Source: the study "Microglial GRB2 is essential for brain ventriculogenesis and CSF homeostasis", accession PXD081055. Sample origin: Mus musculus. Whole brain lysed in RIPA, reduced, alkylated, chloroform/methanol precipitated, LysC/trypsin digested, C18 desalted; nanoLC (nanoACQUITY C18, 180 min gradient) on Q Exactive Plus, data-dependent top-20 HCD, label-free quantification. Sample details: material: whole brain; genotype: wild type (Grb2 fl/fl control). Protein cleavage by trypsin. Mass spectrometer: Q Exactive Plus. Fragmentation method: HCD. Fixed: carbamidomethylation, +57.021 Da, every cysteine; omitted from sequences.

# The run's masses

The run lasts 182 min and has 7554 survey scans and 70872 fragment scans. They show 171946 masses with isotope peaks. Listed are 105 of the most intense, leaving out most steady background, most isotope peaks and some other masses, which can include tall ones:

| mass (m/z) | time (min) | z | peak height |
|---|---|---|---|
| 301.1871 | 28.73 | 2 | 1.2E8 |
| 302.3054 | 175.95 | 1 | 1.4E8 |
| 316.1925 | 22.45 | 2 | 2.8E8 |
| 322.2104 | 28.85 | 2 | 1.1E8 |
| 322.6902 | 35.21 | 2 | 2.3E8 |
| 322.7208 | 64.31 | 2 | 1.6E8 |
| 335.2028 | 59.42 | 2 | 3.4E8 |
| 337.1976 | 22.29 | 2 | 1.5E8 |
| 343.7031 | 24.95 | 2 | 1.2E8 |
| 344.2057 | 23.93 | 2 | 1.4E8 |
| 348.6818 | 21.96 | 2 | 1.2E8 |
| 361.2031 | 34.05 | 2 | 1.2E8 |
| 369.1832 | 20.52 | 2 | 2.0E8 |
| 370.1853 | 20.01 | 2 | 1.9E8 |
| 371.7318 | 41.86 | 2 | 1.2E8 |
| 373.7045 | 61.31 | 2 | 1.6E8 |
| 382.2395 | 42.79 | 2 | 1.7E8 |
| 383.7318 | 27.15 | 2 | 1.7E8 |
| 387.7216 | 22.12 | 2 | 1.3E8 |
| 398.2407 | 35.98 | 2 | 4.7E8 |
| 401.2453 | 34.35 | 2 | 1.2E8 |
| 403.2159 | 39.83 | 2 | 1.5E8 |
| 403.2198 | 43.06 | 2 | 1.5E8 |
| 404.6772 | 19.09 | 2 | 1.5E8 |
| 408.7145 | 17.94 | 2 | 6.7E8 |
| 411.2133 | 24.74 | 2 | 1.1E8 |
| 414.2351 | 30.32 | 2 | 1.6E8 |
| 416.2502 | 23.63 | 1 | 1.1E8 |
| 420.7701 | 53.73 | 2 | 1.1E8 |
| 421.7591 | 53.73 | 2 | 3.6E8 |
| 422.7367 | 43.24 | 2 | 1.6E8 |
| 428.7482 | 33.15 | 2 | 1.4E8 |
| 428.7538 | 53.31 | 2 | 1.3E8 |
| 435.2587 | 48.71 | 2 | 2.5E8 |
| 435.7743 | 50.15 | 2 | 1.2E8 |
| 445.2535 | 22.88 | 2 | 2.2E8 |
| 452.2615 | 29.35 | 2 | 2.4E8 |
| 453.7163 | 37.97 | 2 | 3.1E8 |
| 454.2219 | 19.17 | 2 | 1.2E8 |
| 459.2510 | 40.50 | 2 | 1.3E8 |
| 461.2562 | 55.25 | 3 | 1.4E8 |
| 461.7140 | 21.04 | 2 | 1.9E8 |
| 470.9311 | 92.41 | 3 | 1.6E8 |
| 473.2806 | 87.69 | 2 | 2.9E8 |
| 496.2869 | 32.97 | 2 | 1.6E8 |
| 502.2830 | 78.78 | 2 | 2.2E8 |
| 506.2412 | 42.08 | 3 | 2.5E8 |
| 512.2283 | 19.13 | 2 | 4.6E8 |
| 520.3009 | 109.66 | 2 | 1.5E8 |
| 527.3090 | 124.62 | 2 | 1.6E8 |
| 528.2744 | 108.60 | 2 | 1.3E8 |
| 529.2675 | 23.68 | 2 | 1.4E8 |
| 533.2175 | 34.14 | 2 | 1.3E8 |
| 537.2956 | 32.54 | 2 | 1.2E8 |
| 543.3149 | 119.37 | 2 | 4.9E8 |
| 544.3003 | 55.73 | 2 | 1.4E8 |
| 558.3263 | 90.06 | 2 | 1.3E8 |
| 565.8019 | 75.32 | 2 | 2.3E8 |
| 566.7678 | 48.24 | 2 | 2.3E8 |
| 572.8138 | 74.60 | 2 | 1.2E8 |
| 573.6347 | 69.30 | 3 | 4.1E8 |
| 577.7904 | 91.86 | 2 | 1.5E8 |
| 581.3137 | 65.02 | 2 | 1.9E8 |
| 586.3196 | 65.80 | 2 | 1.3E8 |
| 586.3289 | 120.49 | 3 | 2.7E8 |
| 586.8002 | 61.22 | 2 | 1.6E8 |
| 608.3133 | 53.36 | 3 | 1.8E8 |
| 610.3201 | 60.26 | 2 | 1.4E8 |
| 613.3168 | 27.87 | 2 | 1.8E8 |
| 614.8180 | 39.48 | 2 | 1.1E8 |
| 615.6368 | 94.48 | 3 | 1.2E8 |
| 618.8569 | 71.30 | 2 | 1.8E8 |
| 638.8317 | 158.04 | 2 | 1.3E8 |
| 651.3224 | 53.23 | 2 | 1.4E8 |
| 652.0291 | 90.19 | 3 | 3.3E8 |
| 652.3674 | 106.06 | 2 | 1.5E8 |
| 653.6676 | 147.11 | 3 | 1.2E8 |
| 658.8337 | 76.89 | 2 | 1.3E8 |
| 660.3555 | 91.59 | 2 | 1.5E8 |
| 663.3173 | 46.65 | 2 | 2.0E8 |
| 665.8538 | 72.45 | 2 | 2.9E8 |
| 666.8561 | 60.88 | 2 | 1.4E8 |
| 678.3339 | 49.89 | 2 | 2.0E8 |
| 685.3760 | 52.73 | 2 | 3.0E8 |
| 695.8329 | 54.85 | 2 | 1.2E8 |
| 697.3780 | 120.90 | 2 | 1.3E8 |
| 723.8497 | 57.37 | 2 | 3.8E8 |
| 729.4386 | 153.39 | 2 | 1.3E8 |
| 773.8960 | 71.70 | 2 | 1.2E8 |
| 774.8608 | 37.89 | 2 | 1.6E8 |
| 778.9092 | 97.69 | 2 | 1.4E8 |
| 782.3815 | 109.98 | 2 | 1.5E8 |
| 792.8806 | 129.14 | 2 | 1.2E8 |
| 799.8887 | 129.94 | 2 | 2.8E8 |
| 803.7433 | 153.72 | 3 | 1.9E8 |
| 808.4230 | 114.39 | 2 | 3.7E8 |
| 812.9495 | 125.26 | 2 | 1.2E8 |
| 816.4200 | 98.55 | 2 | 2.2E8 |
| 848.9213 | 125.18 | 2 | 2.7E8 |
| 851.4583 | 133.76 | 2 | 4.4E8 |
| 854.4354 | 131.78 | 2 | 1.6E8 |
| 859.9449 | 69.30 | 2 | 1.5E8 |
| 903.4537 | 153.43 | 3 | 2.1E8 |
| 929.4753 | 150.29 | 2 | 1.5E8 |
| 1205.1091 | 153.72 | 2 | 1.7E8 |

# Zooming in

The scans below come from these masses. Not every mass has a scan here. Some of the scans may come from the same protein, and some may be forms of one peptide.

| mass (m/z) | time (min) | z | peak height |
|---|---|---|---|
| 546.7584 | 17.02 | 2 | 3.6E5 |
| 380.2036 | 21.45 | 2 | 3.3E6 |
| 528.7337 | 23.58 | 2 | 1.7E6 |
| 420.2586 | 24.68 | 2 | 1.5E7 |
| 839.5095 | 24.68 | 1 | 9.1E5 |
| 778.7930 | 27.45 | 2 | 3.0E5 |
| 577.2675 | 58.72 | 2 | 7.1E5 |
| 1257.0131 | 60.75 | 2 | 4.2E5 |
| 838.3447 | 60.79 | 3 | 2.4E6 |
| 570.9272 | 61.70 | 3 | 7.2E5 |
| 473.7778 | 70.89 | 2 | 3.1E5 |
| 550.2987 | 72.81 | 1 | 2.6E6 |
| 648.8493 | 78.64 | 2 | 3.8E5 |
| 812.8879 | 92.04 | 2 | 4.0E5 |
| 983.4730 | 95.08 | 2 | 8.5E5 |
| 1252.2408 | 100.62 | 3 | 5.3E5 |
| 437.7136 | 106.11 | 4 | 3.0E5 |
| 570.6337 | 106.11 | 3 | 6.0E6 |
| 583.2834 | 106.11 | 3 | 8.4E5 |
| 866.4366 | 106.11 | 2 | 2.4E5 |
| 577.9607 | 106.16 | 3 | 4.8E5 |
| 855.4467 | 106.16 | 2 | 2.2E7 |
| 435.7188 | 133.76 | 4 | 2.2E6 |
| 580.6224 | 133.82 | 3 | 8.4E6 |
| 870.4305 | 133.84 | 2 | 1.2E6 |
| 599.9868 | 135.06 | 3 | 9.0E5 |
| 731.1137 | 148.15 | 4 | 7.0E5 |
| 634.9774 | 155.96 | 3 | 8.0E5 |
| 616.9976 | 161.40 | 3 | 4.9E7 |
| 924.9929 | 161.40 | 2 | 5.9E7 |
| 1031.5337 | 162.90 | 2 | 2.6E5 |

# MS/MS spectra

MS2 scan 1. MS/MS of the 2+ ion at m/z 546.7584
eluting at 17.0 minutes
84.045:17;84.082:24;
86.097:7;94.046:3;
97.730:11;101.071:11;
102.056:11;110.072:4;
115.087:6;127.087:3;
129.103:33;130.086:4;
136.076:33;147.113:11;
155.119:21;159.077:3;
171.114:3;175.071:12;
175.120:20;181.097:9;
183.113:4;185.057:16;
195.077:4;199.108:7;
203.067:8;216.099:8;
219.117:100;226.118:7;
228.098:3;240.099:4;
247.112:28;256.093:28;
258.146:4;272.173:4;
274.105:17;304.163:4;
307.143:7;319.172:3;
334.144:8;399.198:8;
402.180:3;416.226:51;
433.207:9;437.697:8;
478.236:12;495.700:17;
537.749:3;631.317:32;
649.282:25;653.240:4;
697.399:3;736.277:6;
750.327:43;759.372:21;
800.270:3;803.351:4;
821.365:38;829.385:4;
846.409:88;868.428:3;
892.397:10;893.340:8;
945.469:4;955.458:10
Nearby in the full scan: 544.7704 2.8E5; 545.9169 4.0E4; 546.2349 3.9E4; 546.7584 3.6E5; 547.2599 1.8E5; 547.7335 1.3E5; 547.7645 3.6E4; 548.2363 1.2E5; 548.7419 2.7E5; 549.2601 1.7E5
Best candidate: M[+15.9949]VSQSQPGSR, firm, 99%
Annotation:
175.120	y1
319.172	y3
416.226	y4
631.317	y6
759.372	y7
846.409	y8
945.469	y9
247.112	b2
334.144	b3
399.198	y4-NH3
829.385	y8-NH3
183.113	b2-CH4SO
219.117	a2
537.749	prec-H2O^2+
216.099	int(SQ)
226.118	int(QP)
84.045	imm. Q-NH3
101.071	imm. Q
Apparently also in the isolation window: DSAATTDEER, charge 2, m/z 547.73; its peaks: b2 203.067, b3 274.105, y2 304.163, y3 433.207, y5 649.282, y6 750.327, y7 821.365, y8 892.397

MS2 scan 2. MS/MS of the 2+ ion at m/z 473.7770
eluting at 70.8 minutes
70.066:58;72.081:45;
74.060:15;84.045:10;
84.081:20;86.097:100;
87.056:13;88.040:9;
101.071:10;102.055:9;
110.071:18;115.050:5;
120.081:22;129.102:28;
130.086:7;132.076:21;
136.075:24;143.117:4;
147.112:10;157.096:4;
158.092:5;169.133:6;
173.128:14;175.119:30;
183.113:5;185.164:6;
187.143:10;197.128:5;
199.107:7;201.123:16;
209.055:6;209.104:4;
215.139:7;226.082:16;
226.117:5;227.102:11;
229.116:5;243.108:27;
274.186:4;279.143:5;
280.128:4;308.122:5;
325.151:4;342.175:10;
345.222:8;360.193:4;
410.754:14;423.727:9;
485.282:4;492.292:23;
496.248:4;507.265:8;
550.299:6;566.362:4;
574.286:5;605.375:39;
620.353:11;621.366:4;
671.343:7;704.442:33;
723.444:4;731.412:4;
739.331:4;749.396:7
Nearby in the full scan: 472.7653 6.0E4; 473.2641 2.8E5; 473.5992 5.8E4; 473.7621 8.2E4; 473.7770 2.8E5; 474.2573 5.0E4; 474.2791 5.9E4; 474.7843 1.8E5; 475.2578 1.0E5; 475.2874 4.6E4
Best candidate: NQVIFAVR, firm, 99%
Annotation:
175.119	y1
274.186	y2
345.222	y3
492.292	y4
605.375	y5
704.442	y6
243.108	b2
342.175	b3
158.092	y1-NH3
226.082	b2-NH3
325.151	b3-NH3
87.056	a1
72.081	imm. V
84.045	imm. Q-NH3
86.097	imm. L/I
101.071	imm. Q
120.081	imm. F

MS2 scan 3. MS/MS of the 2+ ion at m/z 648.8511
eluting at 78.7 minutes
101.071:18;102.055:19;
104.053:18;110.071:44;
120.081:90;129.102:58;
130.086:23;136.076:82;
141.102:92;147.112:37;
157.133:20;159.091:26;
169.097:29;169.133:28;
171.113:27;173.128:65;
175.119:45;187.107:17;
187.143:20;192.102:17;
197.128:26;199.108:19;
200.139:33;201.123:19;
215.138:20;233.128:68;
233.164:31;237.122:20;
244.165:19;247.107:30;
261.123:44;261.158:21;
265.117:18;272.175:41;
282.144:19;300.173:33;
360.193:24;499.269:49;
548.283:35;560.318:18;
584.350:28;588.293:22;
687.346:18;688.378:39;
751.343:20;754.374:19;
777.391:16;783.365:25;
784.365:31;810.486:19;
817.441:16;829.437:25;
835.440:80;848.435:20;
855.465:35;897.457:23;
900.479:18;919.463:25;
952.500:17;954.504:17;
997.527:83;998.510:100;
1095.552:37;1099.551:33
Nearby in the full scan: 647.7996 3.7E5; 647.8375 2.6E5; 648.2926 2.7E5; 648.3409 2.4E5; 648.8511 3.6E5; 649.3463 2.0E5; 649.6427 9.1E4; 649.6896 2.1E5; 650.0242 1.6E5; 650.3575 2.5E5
Best candidate: IWPALQSQEPK, firm, 99%
Annotation:
147.112	y1
244.165	y2
588.293	y5
829.437	y7
900.479	y8
997.527	y9
499.269	y9^2+
300.173	b2
129.102	y1-H2O
130.086	y1-NH3
272.175	a2
101.071	imm. Q
102.055	imm. E
159.091	imm. W

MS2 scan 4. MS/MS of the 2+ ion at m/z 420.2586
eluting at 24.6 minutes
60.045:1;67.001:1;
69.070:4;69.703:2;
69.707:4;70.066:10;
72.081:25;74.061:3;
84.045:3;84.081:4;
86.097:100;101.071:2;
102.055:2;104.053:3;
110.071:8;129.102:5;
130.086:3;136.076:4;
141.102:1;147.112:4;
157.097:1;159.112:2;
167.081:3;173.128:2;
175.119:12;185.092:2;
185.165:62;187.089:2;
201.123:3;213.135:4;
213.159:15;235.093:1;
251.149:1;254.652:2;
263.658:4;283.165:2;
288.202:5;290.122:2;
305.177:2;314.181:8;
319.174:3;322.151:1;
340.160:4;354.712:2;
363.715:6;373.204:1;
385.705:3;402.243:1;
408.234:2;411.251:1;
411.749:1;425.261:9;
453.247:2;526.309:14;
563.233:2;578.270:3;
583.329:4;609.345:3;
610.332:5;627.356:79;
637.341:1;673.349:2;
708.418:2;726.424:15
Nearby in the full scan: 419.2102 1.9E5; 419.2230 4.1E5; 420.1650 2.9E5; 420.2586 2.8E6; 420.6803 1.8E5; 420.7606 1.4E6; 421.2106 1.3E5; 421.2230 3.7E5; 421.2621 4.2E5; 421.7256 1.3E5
Best candidate: IVTTHIR, firm, 99%
Annotation:
175.119	y1
288.202	y2
425.261	y3
526.309	y4
263.658	y4^2+
627.356	y5
314.181	y5^2+
726.424	y6
363.715	y6^2+
213.159	b2
408.234	y3-NH3
254.652	y4-H2O^2+
609.345	y5-H2O
610.332	y5-NH3
305.177	y5-H2O^2+
708.418	y6-H2O
354.712	y6-H2O^2+
185.165	a2
411.251	prec-H2O^2+
173.128	int(VT-CO)
201.123	int(VT)
251.149	int(HI)
322.151	int(TTH-H2O)
340.160	int(TTH)
453.247	int(TTHI)
72.081	imm. V
74.061	imm. T
86.097	imm. L/I
110.071	imm. H

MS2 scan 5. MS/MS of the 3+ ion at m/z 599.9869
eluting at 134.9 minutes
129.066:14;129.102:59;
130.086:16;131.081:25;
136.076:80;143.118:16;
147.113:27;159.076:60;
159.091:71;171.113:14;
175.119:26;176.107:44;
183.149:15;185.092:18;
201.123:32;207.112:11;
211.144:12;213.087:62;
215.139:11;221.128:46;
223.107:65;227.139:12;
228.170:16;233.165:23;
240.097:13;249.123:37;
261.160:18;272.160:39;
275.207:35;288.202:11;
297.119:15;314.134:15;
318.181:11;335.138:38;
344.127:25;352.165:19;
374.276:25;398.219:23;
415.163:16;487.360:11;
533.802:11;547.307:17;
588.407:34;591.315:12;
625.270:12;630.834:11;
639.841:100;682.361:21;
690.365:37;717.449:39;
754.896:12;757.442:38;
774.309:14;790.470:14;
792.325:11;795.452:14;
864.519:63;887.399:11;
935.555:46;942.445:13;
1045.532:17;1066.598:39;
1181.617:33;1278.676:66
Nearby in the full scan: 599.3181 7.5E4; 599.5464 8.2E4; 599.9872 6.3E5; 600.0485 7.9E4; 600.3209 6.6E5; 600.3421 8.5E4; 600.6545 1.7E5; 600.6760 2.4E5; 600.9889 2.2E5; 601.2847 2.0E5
Best candidate: TGLFTPDMAFETIVKK, firm, 99%
Annotation:
147.113	y1
275.207	y2
374.276	y3
487.360	y4
588.407	y5
717.449	y6
864.519	y7
935.555	y8
1066.598	y9
533.802	y9^2+
1181.617	y10
591.315	y10^2+
1278.676	y11
639.841	y11^2+
690.365	y12^2+
159.076	b2
272.160	b3
129.102	y1-H2O
130.086	y1-NH3
630.834	y11-H2O^2+
754.896	y13-H2O^2+
131.081	a2
143.118	int(GL-CO)
171.113	int(GL)
185.092	int(PD-CO)
213.087	int(PD)
215.139	int(TI)
221.128	int(FT-CO)
228.170	int(VK)
233.165	int(LF-CO)
249.123	int(FT)
261.160	int(LF)
314.134	int(TPD)
318.181	int(GLF)
344.127	int(PDM)
415.163	int(PDMA)

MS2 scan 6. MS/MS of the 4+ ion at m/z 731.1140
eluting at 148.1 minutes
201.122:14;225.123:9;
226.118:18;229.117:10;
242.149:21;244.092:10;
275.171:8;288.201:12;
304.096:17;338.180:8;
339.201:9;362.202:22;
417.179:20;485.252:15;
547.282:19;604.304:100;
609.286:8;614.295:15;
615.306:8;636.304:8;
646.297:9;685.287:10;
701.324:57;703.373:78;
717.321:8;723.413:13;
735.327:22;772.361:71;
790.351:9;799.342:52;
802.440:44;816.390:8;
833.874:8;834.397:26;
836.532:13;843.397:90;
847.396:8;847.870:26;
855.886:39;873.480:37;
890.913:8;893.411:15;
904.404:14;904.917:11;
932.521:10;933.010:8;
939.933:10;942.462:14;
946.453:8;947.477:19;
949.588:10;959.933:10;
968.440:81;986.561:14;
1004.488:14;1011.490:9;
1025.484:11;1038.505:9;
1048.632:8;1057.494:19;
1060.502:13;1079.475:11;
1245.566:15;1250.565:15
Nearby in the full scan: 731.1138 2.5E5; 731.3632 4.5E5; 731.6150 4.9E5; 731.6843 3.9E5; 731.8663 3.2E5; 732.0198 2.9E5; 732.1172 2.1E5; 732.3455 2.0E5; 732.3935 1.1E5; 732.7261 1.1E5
Best candidate: LQDAFSAIGQNADLDLPQIAVVGGQSAGK, carrying a calcium ion in place of two protons (+37.947 Da) at an undetermined site, tentative, 40%; alternatively something unlisted, tentative, 60%
Annotation:
275.171	y3
362.202	y4
547.282	y6
604.304	y7
703.373	y8
802.440	y9
873.480	y10
986.561	y11
1038.505	y21^2+
242.149	b2
225.123	b2-NH3
339.201	int(LPQ)

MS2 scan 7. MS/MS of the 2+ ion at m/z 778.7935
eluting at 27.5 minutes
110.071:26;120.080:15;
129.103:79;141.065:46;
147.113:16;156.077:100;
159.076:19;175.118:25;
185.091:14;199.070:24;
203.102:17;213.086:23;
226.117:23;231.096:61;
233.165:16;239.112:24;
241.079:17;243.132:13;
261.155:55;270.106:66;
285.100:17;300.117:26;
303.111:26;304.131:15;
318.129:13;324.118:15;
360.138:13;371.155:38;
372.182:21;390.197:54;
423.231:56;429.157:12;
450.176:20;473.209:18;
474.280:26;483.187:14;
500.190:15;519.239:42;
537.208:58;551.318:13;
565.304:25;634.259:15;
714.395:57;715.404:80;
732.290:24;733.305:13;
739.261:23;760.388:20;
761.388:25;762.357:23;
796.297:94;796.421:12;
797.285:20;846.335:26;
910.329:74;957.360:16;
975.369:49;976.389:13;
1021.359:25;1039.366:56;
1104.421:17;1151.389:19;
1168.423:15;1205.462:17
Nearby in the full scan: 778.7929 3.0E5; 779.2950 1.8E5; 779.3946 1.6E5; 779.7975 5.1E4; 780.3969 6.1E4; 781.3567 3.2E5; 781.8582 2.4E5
Best candidate: ASETEENGSDSFM[+15.9949]H, firm, 99%
Annotation:
156.077	y1
303.111	y2
450.176	y3
537.208	y4
739.261	y6
796.297	y7
910.329	y8
1039.366	y9
1168.423	y10
159.076	b2
239.112	y2-CH4SO
285.100	y2-H2O
473.209	y4-CH4SO
732.290	y7-CH4SO
846.335	y8-CH4SO
975.369	y9-CH4SO
1021.359	y9-H2O
1104.421	y10-CH4SO
1151.389	y10-NH3
1205.462	y11-CH4SO
141.065	b2-H2O
270.106	b3-H2O
371.155	b4-H2O
500.190	b5-H2O
300.117	int(SET-H2O)
318.129	int(SET)
360.138	int(ETE)
110.071	imm. H
120.080	imm. F

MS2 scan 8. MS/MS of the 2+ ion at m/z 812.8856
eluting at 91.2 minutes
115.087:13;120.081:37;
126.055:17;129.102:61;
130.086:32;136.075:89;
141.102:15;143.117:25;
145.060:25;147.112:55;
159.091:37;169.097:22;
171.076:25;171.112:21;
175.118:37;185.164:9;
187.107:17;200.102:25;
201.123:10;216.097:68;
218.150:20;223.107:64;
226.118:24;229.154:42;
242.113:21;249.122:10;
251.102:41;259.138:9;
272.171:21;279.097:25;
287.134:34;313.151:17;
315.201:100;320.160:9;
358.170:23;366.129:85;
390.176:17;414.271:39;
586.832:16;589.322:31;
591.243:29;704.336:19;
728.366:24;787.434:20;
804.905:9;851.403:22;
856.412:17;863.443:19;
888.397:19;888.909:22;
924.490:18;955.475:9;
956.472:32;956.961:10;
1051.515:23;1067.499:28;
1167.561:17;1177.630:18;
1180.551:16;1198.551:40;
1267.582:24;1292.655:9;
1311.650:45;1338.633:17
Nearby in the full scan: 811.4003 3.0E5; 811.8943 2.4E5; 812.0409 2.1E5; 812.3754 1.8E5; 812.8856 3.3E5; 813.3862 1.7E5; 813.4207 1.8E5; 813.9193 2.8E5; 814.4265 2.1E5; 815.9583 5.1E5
Best candidate: SGAAASESLFISNHAY, firm, 99%
Annotation:
390.176	y3
591.243	y5
704.336	y6
851.403	y7
1051.515	y9
1180.551	y10
1267.582	y11
1338.633	y12
145.060	b2
216.097	b3
287.134	b4
358.170	b5
259.138	a4
200.102	int(GAA)
120.081	imm. F
136.075	imm. Y

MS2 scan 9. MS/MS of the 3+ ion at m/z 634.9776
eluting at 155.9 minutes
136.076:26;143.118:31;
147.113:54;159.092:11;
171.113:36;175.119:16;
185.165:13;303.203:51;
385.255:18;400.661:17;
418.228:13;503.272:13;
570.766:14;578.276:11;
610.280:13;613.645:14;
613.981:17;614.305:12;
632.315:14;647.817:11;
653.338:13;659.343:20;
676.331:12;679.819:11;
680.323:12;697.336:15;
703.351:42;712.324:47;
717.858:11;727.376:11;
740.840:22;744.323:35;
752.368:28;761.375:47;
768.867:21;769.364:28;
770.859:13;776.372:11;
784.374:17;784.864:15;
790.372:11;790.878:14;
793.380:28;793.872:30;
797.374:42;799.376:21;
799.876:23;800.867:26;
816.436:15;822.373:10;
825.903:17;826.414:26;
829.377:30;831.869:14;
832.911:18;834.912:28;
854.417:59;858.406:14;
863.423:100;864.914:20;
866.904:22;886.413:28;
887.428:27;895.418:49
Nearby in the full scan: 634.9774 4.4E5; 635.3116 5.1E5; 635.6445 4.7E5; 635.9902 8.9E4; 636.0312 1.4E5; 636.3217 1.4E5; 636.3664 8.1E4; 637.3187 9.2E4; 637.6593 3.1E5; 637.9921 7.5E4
Best candidate: LGFSEVELVQM[+15.9949]VVDGVK with a calcium ion in place of two protons (+37.947 Da); the site is not settled, speculative, 25%; alternatively something unlisted, fair, 75%
Annotation:
147.113	y1
303.203	y3
418.228	y4
793.380	y14^2+
866.904	y15^2+
578.276	y15^3+
895.418	y16^2+
171.113	b2
676.331	y12-H2O^2+
761.375	y14-CH4SO^2+
784.374	y14-H2O^2+
784.864	y14-NH3^2+
834.912	y15-CH4SO^2+
858.406	y15-NH3^2+
863.423	y16-CH4SO^2+
886.413	y16-H2O^2+
143.118	a2
613.645	prec-CH4SO^3+
613.981	prec-CH4SO^3+ M+1

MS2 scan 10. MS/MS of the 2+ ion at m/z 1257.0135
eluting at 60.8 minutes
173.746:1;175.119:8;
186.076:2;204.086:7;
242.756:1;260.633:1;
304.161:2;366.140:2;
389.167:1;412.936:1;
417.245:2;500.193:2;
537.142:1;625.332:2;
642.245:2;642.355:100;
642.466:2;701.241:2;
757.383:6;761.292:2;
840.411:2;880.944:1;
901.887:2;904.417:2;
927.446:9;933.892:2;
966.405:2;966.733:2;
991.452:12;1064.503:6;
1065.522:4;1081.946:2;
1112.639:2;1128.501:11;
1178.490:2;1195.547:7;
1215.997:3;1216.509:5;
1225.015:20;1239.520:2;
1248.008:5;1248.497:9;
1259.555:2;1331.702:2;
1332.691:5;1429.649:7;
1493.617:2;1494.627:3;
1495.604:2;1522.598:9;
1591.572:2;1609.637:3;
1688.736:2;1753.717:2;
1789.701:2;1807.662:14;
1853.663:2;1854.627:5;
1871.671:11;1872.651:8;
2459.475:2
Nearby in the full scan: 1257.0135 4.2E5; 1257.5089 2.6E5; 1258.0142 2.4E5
Best candidate: ASETEENGSDSFMHSM[+15.9949]DPQLER, firm, 99%
Annotation:
175.119	y1
304.161	y2
417.245	y3
642.355	y5
757.383	y6
904.417	y7
991.452	y8
1128.501	y9
1259.555	y10
933.892	y16^2+
389.167	b4
761.292	b7
1871.671	b17
625.332	y5-NH3
927.446	y8-CH4SO
1195.547	y10-CH4SO
1429.649	y12-CH4SO
1688.736	y15-CH4SO
901.887	y16-CH4SO^2+
500.193	b5-H2O
1807.662	b17-CH4SO
1853.663	b17-H2O
1854.627	b17-NH3
1225.015	prec-CH4SO^2+
1248.008	prec-H2O^2+
1248.497	prec-NH3^2+

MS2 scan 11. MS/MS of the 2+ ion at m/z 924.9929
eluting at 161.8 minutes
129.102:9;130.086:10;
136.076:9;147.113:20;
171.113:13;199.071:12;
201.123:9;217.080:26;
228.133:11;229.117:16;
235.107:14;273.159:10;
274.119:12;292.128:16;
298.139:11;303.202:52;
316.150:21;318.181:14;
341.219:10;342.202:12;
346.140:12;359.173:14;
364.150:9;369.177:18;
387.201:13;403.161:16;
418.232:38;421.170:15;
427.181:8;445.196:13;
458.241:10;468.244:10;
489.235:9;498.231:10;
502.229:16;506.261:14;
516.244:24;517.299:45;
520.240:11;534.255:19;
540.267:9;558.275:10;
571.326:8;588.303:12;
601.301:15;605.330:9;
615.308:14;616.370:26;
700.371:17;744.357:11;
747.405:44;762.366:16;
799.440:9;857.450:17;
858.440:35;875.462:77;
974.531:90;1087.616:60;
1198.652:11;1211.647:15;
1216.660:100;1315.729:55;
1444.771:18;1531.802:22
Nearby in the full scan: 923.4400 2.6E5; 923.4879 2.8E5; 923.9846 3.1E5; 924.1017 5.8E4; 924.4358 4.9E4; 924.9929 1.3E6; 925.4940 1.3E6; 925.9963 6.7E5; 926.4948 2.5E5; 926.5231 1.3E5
Best candidate: LGFSEVELVQMVVDGVK, firm, 99%
Annotation:
147.113	y1
303.202	y3
418.232	y4
517.299	y5
616.370	y6
747.405	y7
1087.616	y10
1216.660	y11
1315.729	y12
1444.771	y13
1531.802	y14
171.113	b2
318.181	b3
534.255	b5
762.366	b7
129.102	y1-H2O
130.086	y1-NH3
858.440	y8-NH3
1198.652	y11-H2O
387.201	b4-H2O
516.244	b5-H2O
615.308	b6-H2O
744.357	b7-H2O
506.261	a5
199.071	int(SE-H2O)
201.123	int(EV-CO)
217.080	int(SE)
228.133	int(VQ)
229.117	int(EV)
235.107	int(FS)
274.119	int(GFS-H2O)
292.128	int(GFS)
298.139	int(SEV-H2O)
316.150	int(SEV)
341.219	int(LVQ)
342.202	int(VEL)
346.140	int(FSE-H2O)
359.173	int(VQM)
364.150	int(FSE)
421.170	int(GFSE)
445.196	int(SEVE)
458.241	int(VQMV)

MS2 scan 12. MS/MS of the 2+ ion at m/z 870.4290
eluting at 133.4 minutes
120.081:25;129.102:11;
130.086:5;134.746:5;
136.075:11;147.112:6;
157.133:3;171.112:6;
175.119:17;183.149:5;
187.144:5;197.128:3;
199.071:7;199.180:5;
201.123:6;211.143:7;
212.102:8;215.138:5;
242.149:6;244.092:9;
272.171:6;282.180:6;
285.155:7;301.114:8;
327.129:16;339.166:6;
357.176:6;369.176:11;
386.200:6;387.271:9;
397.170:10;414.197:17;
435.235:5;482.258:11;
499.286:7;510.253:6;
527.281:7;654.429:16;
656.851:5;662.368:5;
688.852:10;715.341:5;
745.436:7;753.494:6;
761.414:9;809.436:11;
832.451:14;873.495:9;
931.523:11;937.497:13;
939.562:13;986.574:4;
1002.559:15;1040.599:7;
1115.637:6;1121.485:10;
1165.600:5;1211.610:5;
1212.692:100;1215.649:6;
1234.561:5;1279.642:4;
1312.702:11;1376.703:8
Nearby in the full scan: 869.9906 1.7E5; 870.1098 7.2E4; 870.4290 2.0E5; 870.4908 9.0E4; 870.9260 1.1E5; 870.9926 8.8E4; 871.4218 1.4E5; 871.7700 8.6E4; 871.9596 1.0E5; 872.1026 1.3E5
Best candidate: ESFPNDLQFNILM[+15.9949]R, firm, 99%
Annotation:
175.119	y1
435.235	y3
662.368	y5
809.436	y6
937.497	y7
1165.600	y9
1279.642	y10
1376.703	y11
688.852	y11^2+
745.436	y6-CH4SO
873.495	y7-CH4SO
986.574	y8-CH4SO
1215.649	y10-CH4SO
1312.702	y11-CH4SO
656.851	y11-CH4SO^2+
199.071	b2-H2O
120.081	imm. F

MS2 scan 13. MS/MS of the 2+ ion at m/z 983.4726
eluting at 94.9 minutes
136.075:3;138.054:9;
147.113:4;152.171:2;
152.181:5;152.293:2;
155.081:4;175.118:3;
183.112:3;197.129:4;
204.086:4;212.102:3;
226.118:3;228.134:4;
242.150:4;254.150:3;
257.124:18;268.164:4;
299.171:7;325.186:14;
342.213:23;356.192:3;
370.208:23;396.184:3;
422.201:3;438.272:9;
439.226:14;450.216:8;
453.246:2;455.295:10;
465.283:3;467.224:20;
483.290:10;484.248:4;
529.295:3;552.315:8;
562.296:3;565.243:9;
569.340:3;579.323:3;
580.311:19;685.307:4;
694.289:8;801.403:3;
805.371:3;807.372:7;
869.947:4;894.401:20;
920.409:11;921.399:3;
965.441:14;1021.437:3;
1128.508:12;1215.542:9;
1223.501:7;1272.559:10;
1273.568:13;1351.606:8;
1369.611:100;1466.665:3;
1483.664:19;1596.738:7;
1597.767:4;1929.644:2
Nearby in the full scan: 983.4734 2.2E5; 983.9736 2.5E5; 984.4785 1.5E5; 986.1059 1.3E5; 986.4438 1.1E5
Best candidate: LGAGALNPGSYASLEDTSDK, firm, 99%
Annotation:
147.113	y1
450.216	y4
565.243	y5
694.289	y6
807.372	y7
894.401	y8
965.441	y9
1128.508	y10
1215.542	y11
1272.559	y12
1369.611	y13
685.307	y13^2+
1483.664	y14
1596.738	y15
242.150	b3
299.171	b4
370.208	b5
483.290	b6
1351.606	y13-H2O
465.283	b6-H2O
579.323	b7-H2O
580.311	b7-NH3
342.213	a5
455.295	a6
155.081	int(PG)
212.102	int(NP)
228.134	int(LN)
257.124	int(GAGA)
325.186	int(LNP)
356.192	int(GALN)
136.075	imm. Y
1273.568	y12 M+1

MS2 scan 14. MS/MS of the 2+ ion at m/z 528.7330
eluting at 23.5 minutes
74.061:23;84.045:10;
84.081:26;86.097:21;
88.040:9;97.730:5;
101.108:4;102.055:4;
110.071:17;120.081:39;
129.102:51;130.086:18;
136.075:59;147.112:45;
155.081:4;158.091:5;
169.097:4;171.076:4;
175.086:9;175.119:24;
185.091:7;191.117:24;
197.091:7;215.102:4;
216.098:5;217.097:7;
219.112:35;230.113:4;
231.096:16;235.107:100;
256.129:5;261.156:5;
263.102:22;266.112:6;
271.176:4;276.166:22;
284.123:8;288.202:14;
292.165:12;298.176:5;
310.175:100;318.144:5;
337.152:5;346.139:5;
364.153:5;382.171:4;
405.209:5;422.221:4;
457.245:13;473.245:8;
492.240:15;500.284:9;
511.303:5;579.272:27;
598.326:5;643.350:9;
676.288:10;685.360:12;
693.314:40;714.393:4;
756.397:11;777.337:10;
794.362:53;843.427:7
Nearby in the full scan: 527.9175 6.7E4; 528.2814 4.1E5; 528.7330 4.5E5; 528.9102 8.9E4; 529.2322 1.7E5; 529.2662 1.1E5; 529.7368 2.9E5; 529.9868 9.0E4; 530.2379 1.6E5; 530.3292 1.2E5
Best candidate: DFTNSSETR, firm, 99%
Annotation:
175.119	y1
276.166	y2
405.209	y3
492.240	y4
579.272	y5
693.314	y6
794.362	y7
263.102	b2
364.153	b3
158.091	y1-NH3
676.288	y6-NH3
777.337	y7-NH3
346.139	b3-H2O
88.040	a1
235.107	a2
74.061	imm. T
84.045	imm. E-H2O
102.055	imm. E
120.081	imm. F

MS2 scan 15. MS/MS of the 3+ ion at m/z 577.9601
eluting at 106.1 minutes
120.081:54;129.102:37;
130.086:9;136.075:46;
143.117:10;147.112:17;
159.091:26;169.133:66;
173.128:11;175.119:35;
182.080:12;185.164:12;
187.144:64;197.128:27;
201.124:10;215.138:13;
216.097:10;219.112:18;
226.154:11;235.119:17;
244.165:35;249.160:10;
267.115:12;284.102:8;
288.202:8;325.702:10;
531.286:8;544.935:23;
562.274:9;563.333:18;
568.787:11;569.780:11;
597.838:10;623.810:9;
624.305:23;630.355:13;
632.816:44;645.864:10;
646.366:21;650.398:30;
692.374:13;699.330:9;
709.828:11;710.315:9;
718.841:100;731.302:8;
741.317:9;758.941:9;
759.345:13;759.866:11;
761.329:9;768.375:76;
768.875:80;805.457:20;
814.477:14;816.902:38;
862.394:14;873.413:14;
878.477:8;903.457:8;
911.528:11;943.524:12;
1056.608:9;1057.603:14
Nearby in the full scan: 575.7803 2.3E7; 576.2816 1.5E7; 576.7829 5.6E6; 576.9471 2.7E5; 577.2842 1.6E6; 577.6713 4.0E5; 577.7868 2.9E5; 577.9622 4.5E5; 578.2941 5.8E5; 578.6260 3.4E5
Best candidate: VPVGDQPPDIEFQIR plus a sodium ion in place of a proton (+21.982 Da), site not determined, good, 90%
Annotation:
175.119	y1
288.202	y2
563.333	y4
692.374	y5
805.457	y6
568.787	y9^2+
632.816	y10^2+
718.841	y12^2+
768.375	y13^2+
816.902	y14^2+
544.935	y14^3+
197.128	b2
623.810	y10-H2O^2+
624.305	y10-NH3^2+
759.866	y13-NH3^2+
169.133	a2
120.081	imm. F
768.875	y13^2+ M+1

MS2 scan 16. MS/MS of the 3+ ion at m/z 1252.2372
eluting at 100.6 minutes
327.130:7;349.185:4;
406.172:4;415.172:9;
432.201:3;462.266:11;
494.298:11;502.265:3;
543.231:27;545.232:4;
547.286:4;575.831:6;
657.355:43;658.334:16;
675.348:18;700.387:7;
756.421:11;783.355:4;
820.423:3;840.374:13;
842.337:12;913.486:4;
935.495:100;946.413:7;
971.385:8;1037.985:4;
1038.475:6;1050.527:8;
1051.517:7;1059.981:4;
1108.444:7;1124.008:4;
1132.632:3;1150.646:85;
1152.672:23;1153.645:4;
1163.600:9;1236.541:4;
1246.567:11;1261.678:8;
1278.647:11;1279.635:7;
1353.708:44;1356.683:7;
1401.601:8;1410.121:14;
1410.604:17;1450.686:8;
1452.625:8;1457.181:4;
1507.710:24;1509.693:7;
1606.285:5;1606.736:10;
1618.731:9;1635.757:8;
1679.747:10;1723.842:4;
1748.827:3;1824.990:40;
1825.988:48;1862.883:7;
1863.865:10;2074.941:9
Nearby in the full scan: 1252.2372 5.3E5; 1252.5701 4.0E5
Best candidate: HGGYQPSDEHKTDLNPDNLQGGDDLDPNYVLSSR picked at isotope +1, fair, 75%; alternatively HGGYQPSDEHKTDLNPDN[+0.9840]LQGGDDLDPNYVLSSR, speculative, 15%
Either deamidation, or the instrument picked a heavier isotope.
Annotation, assuming the first:
349.185	y3
462.266	y4
935.495	y8
1050.527	y9
1163.600	y10
1278.647	y11
1450.686	y13
1507.710	y14
1635.757	y15
1748.827	y16
1862.883	y17
2074.941	y19
1037.985	y19^2+
415.172	b4
543.231	b5
842.337	b8
971.385	b9
1108.444	b10
1236.541	b11
1452.625	b13
783.355	b14^2+
1679.747	b15
840.374	b15^2+
946.413	b17^2+
1059.981	b19^2+
1124.008	b20^2+
1410.121	b26^2+
820.423	y7-H2O
1618.731	y15-NH3
1401.601	b26-NH3^2+
327.130	int(NPD)
406.172	int(GGYQ)

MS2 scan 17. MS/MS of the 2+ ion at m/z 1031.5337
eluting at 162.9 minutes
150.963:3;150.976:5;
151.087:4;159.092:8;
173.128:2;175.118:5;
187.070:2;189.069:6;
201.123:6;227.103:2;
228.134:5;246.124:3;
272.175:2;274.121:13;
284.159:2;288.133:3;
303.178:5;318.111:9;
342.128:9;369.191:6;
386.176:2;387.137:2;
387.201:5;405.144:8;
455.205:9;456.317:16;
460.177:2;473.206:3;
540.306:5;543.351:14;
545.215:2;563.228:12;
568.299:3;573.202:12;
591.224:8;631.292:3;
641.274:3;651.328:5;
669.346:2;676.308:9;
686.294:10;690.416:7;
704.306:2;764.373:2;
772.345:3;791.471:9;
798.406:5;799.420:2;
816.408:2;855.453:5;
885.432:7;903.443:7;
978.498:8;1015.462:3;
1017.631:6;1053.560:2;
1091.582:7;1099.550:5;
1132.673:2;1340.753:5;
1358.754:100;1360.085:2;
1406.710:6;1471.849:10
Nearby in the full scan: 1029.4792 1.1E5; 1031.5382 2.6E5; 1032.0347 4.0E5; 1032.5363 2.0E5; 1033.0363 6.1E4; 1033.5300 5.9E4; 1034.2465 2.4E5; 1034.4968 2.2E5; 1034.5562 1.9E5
Best candidate: MGESWIPEDLLTFSPVLK, firm, 99%
Annotation:
456.317	y4
543.351	y5
690.416	y6
791.471	y7
1017.631	y9
1132.673	y10
1358.754	y12
1471.849	y13
189.069	b2
318.111	b3
405.144	b4
591.224	b5
704.306	b6
1340.753	y12-H2O
387.137	b4-H2O
686.294	b6-H2O
563.228	a5
676.308	a6
187.070	int(GE)
227.103	int(PE)
284.159	int(SPV)
342.128	int(PED)
369.191	int(SWI-H2O)
387.201	int(SWI)
568.299	int(PEDLL)
669.346	int(PEDLLT)
159.092	imm. W

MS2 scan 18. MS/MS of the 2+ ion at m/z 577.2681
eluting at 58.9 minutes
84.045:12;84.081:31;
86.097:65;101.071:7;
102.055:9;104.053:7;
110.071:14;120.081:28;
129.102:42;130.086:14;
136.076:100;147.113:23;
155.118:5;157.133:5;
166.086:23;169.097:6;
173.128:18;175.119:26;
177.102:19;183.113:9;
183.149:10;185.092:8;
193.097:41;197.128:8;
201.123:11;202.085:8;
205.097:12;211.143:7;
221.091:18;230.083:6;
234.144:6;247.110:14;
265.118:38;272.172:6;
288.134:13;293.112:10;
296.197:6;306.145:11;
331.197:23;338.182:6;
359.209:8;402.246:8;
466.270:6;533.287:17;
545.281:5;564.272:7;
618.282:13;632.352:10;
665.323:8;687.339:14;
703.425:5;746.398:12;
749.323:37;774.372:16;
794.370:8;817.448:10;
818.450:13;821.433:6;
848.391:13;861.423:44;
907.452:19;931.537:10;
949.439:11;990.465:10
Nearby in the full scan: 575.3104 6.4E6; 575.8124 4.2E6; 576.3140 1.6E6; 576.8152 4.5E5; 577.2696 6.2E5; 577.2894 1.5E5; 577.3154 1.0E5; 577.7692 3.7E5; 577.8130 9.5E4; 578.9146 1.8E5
Best candidate: GFTVMNEAER, firm, 99%
Annotation:
175.119	y1
618.282	y5
749.323	y6
848.391	y7
949.439	y8
205.097	b2
306.145	b3
288.134	b3-H2O
177.102	a2
84.045	imm. E-H2O
102.055	imm. E
104.053	imm. M
120.081	imm. F

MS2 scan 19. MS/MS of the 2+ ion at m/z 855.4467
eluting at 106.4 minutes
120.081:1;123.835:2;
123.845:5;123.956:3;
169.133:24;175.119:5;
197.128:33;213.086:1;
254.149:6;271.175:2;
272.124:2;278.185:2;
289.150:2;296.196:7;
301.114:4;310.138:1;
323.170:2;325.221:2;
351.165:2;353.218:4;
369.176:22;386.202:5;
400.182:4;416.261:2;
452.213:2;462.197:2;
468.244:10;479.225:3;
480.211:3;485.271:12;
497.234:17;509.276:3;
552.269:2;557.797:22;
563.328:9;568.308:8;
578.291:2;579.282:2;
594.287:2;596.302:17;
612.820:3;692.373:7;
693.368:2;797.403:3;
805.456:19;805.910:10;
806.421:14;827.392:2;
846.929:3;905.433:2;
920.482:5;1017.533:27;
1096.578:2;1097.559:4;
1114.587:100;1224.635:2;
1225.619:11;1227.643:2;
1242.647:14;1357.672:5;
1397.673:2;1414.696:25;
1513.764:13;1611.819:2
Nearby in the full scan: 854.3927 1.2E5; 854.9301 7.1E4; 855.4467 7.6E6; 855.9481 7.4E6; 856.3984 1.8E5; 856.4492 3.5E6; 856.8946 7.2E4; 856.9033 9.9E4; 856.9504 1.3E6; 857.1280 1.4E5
Against scan 15, this peptide measures about 21.98 Da lighter. Shared peaks include that scan's b2, y1, y4, y5 and y6. Moved by the same mass, divided by the ion's charge: that scan's y9^2+ to 557.797, y14^2+ to 805.910.
Best candidate: VPVGDQPPDIEFQIR, firm, 99%
Annotation:
175.119	y1
416.261	y3
563.328	y4
692.373	y5
805.456	y6
920.482	y7
1017.533	y8
509.276	y8^2+
1114.587	y9
557.797	y9^2+
1242.647	y10
1357.672	y11
1414.696	y12
1513.764	y13
805.910	y14^2+
197.128	b2
296.196	b3
353.218	b4
468.244	b5
596.302	b6
905.433	b9
271.175	y2-NH3
1096.578	y9-H2O
1097.559	y9-NH3
1224.635	y10-H2O
1225.619	y10-NH3
612.820	y10-H2O^2+
1397.673	y12-NH3
797.403	y14-NH3^2+
278.185	b3-H2O
578.291	b6-H2O
169.133	a2
325.221	a4
568.308	a6
846.929	prec-NH3^2+
213.086	int(PD)
254.149	int(PVG)
272.124	int(VGD)
301.114	int(GDQ)
310.138	int(PPD)
323.170	int(QPP)
369.176	int(PVGD)
400.182	int(VGDQ)
497.234	int(PVGDQ)
552.269	int(PPDIE)
594.287	int(PVGDQP)
120.081	imm. F

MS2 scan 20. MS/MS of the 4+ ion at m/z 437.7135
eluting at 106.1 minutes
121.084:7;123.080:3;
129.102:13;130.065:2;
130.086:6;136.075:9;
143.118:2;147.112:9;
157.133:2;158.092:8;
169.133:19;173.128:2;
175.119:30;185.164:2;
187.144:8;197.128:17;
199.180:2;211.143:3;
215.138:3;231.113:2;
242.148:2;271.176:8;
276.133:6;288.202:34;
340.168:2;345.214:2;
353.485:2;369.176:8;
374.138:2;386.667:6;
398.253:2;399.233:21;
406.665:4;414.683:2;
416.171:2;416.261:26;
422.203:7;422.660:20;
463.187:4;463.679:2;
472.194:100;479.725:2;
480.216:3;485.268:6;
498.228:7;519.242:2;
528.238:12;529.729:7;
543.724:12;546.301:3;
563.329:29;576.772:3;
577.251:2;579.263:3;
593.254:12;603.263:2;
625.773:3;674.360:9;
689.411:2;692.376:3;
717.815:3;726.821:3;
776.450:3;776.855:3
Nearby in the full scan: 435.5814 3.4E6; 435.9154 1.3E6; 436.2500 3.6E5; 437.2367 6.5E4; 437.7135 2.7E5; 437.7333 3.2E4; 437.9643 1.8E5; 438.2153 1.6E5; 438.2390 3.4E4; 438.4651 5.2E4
Against scan 19, the neutral mass is about 37.95 Da heavier. Recurring here: scan 19's b2, y1, y3, y4 and y5. Shifted by that mass, divided by the ion's charge: scan 19's y8^2+ to 528.238, y9^2+ to 576.772.
Best candidate: VPVGDQPPDIEFQIR + a calcium ion in place of two protons (+37.947 Da) (site open), good, 90%
Annotation:
175.119	y1
288.202	y2
416.261	y3
563.329	y4
692.376	y5
479.725	y7^2+
528.238	y8^2+
576.772	y9^2+
726.821	y12^2+
197.128	b2
158.092	y1-NH3
271.176	y2-NH3
398.253	y3-H2O
399.233	y3-NH3
546.301	y4-NH3
674.360	y5-H2O
519.242	y8-H2O^2+
717.815	y12-H2O^2+
169.133	a2
242.148	int(QI)
276.133	int(FQ)
369.176	int(PVGD)

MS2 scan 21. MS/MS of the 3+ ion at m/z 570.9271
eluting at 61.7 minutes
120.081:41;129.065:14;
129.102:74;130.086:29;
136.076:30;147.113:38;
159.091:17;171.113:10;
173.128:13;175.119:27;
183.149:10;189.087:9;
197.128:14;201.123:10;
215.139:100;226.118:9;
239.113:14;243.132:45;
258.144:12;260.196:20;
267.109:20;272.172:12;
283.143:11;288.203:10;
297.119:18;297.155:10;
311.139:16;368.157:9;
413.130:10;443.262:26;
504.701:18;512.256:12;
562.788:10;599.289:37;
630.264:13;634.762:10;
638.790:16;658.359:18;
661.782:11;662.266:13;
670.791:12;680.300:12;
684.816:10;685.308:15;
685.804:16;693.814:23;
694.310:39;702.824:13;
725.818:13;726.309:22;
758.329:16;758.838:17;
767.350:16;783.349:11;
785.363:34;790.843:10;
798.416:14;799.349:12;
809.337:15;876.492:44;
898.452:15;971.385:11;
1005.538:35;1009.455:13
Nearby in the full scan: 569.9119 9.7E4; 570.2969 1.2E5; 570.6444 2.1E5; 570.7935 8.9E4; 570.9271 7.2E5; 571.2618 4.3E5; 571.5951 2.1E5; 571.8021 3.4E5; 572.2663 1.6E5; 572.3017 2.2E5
Best candidate: LEQGQAIDDLM[+15.9949]PAQK, carrying a calcium ion in place of two protons (+37.947 Da) at an undetermined site, tentative, 40%; alternatively something unlisted, tentative, 60%
Annotation:
147.113	y1
443.262	y4
971.385	y8
670.791	y12^2+
799.349	y14^2+
243.132	b2
129.102	y1-H2O
130.086	y1-NH3
258.144	y2-NH3
661.782	y12-H2O^2+
725.818	y13-H2O^2+
726.309	y13-NH3^2+
767.350	y14-CH4SO^2+
790.843	y14-NH3^2+
215.139	a2
297.155	int(PAQ)

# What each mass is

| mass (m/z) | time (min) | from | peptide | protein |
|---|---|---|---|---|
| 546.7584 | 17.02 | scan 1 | M[+15.9949]VSQSQPGSR | Clasp2 |
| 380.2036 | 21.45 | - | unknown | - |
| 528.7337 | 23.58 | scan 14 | DFTNSSETR | Clasp2 |
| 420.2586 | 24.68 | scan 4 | IVTTHIR | Dnm1 |
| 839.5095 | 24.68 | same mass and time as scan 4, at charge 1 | IVTTHIR | Dnm1 |
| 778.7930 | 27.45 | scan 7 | ASETEENGSDSFM[+15.9949]H | Dnm1 |
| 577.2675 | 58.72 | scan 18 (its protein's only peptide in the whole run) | GFTVMNEAER | Pcyt1b (rests on one peptide) |
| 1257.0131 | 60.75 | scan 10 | ASETEENGSDSFMHSM[+15.9949]DPQLER | Dnm1 |
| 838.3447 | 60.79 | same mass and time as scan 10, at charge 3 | ASETEENGSDSFMHSM[+15.9949]DPQLER | Dnm1 |
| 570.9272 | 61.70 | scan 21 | LEQGQAIDDLM[+15.9949]PAQK plus a calcium ion in place of two protons (+37.947 Da), site not determined (only a guess) | Ckb, if the peptide is right |
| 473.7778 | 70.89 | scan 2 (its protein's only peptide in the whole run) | NQVIFAVR | Mocs2 (rests on one peptide) |
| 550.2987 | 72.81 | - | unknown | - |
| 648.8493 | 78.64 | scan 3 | IWPALQSQEPK | Wnk2 |
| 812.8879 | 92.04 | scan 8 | SGAAASESLFISNHAY | Aldoa |
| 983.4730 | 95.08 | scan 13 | LGAGALNPGSYASLEDTSDK | Clasp2 |
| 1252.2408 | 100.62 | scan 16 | HGGYQPSDEHKTDLNPDNLQGGDDLDPNYVLSSR picked at isotope +1 (uncertain) | Ckb |
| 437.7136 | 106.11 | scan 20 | VPVGDQPPDIEFQIR with a calcium ion in place of two protons (+37.947 Da) (unlocalised) | Dnm1 |
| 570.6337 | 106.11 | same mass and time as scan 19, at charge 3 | VPVGDQPPDIEFQIR | Dnm1 |
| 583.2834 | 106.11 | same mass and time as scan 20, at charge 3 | VPVGDQPPDIEFQIR, carrying a calcium ion in place of two protons (+37.947 Da) at an undetermined site | Dnm1 |
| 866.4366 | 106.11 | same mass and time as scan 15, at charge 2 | VPVGDQPPDIEFQIR plus a sodium ion in place of a proton (+21.982 Da), site not determined | Dnm1 |
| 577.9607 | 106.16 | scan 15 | VPVGDQPPDIEFQIR with a sodium ion in place of a proton (+21.982 Da); the site is not settled | Dnm1 |
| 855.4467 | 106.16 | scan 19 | VPVGDQPPDIEFQIR | Dnm1 |
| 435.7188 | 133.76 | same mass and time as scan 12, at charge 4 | ESFPNDLQFNILM[+15.9949]R | Clasp2 |
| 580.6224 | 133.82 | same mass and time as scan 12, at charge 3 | ESFPNDLQFNILM[+15.9949]R | Clasp2 |
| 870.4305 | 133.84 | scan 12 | ESFPNDLQFNILM[+15.9949]R | Clasp2 |
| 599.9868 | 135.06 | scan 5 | TGLFTPDMAFETIVKK | Dnm1 |
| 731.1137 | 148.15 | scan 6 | LQDAFSAIGQNADLDLPQIAVVGGQSAGK + a calcium ion in place of two protons (+37.947 Da) (site open) (only a guess) | Dnm1, if the peptide is right |
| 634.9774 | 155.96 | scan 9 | LGFSEVELVQM[+15.9949]VVDGVK with a calcium ion in place of two protons (+37.947 Da); the site is not settled (only a guess) | Ckb, if the peptide is right |
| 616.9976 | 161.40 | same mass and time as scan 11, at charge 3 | LGFSEVELVQMVVDGVK | Ckb |
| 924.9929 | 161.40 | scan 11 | LGFSEVELVQMVVDGVK | Ckb |
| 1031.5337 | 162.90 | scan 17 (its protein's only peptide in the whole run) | MGESWIPEDLLTFSPVLK | Cox15 (rests on one peptide) |

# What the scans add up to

- Scans 1, 12, 13 and 14: 4 peptides of CLIP-associating protein 2 (Clasp2, Q8BRT1). These scans cover residues 401-420, 457-466, 758-771 and 803-811 of its 1286 residues.
- Scans 4, 5, 7, 10, 15, 19 and 20: 5 peptides of Dynamin-1 (Dnm1, P39053). These scans cover residues 143-157, 400-415, 459-465 and 636-657 of its 867 residues. Scan 6 may belong here too.
- Scans 11 and 16: 2 peptides of Creatine kinase B-type (Ckb, Q04447). These scans cover residues 97-130 and 342-358 of its 381 residues. Scans 9 and 21 may belong here too.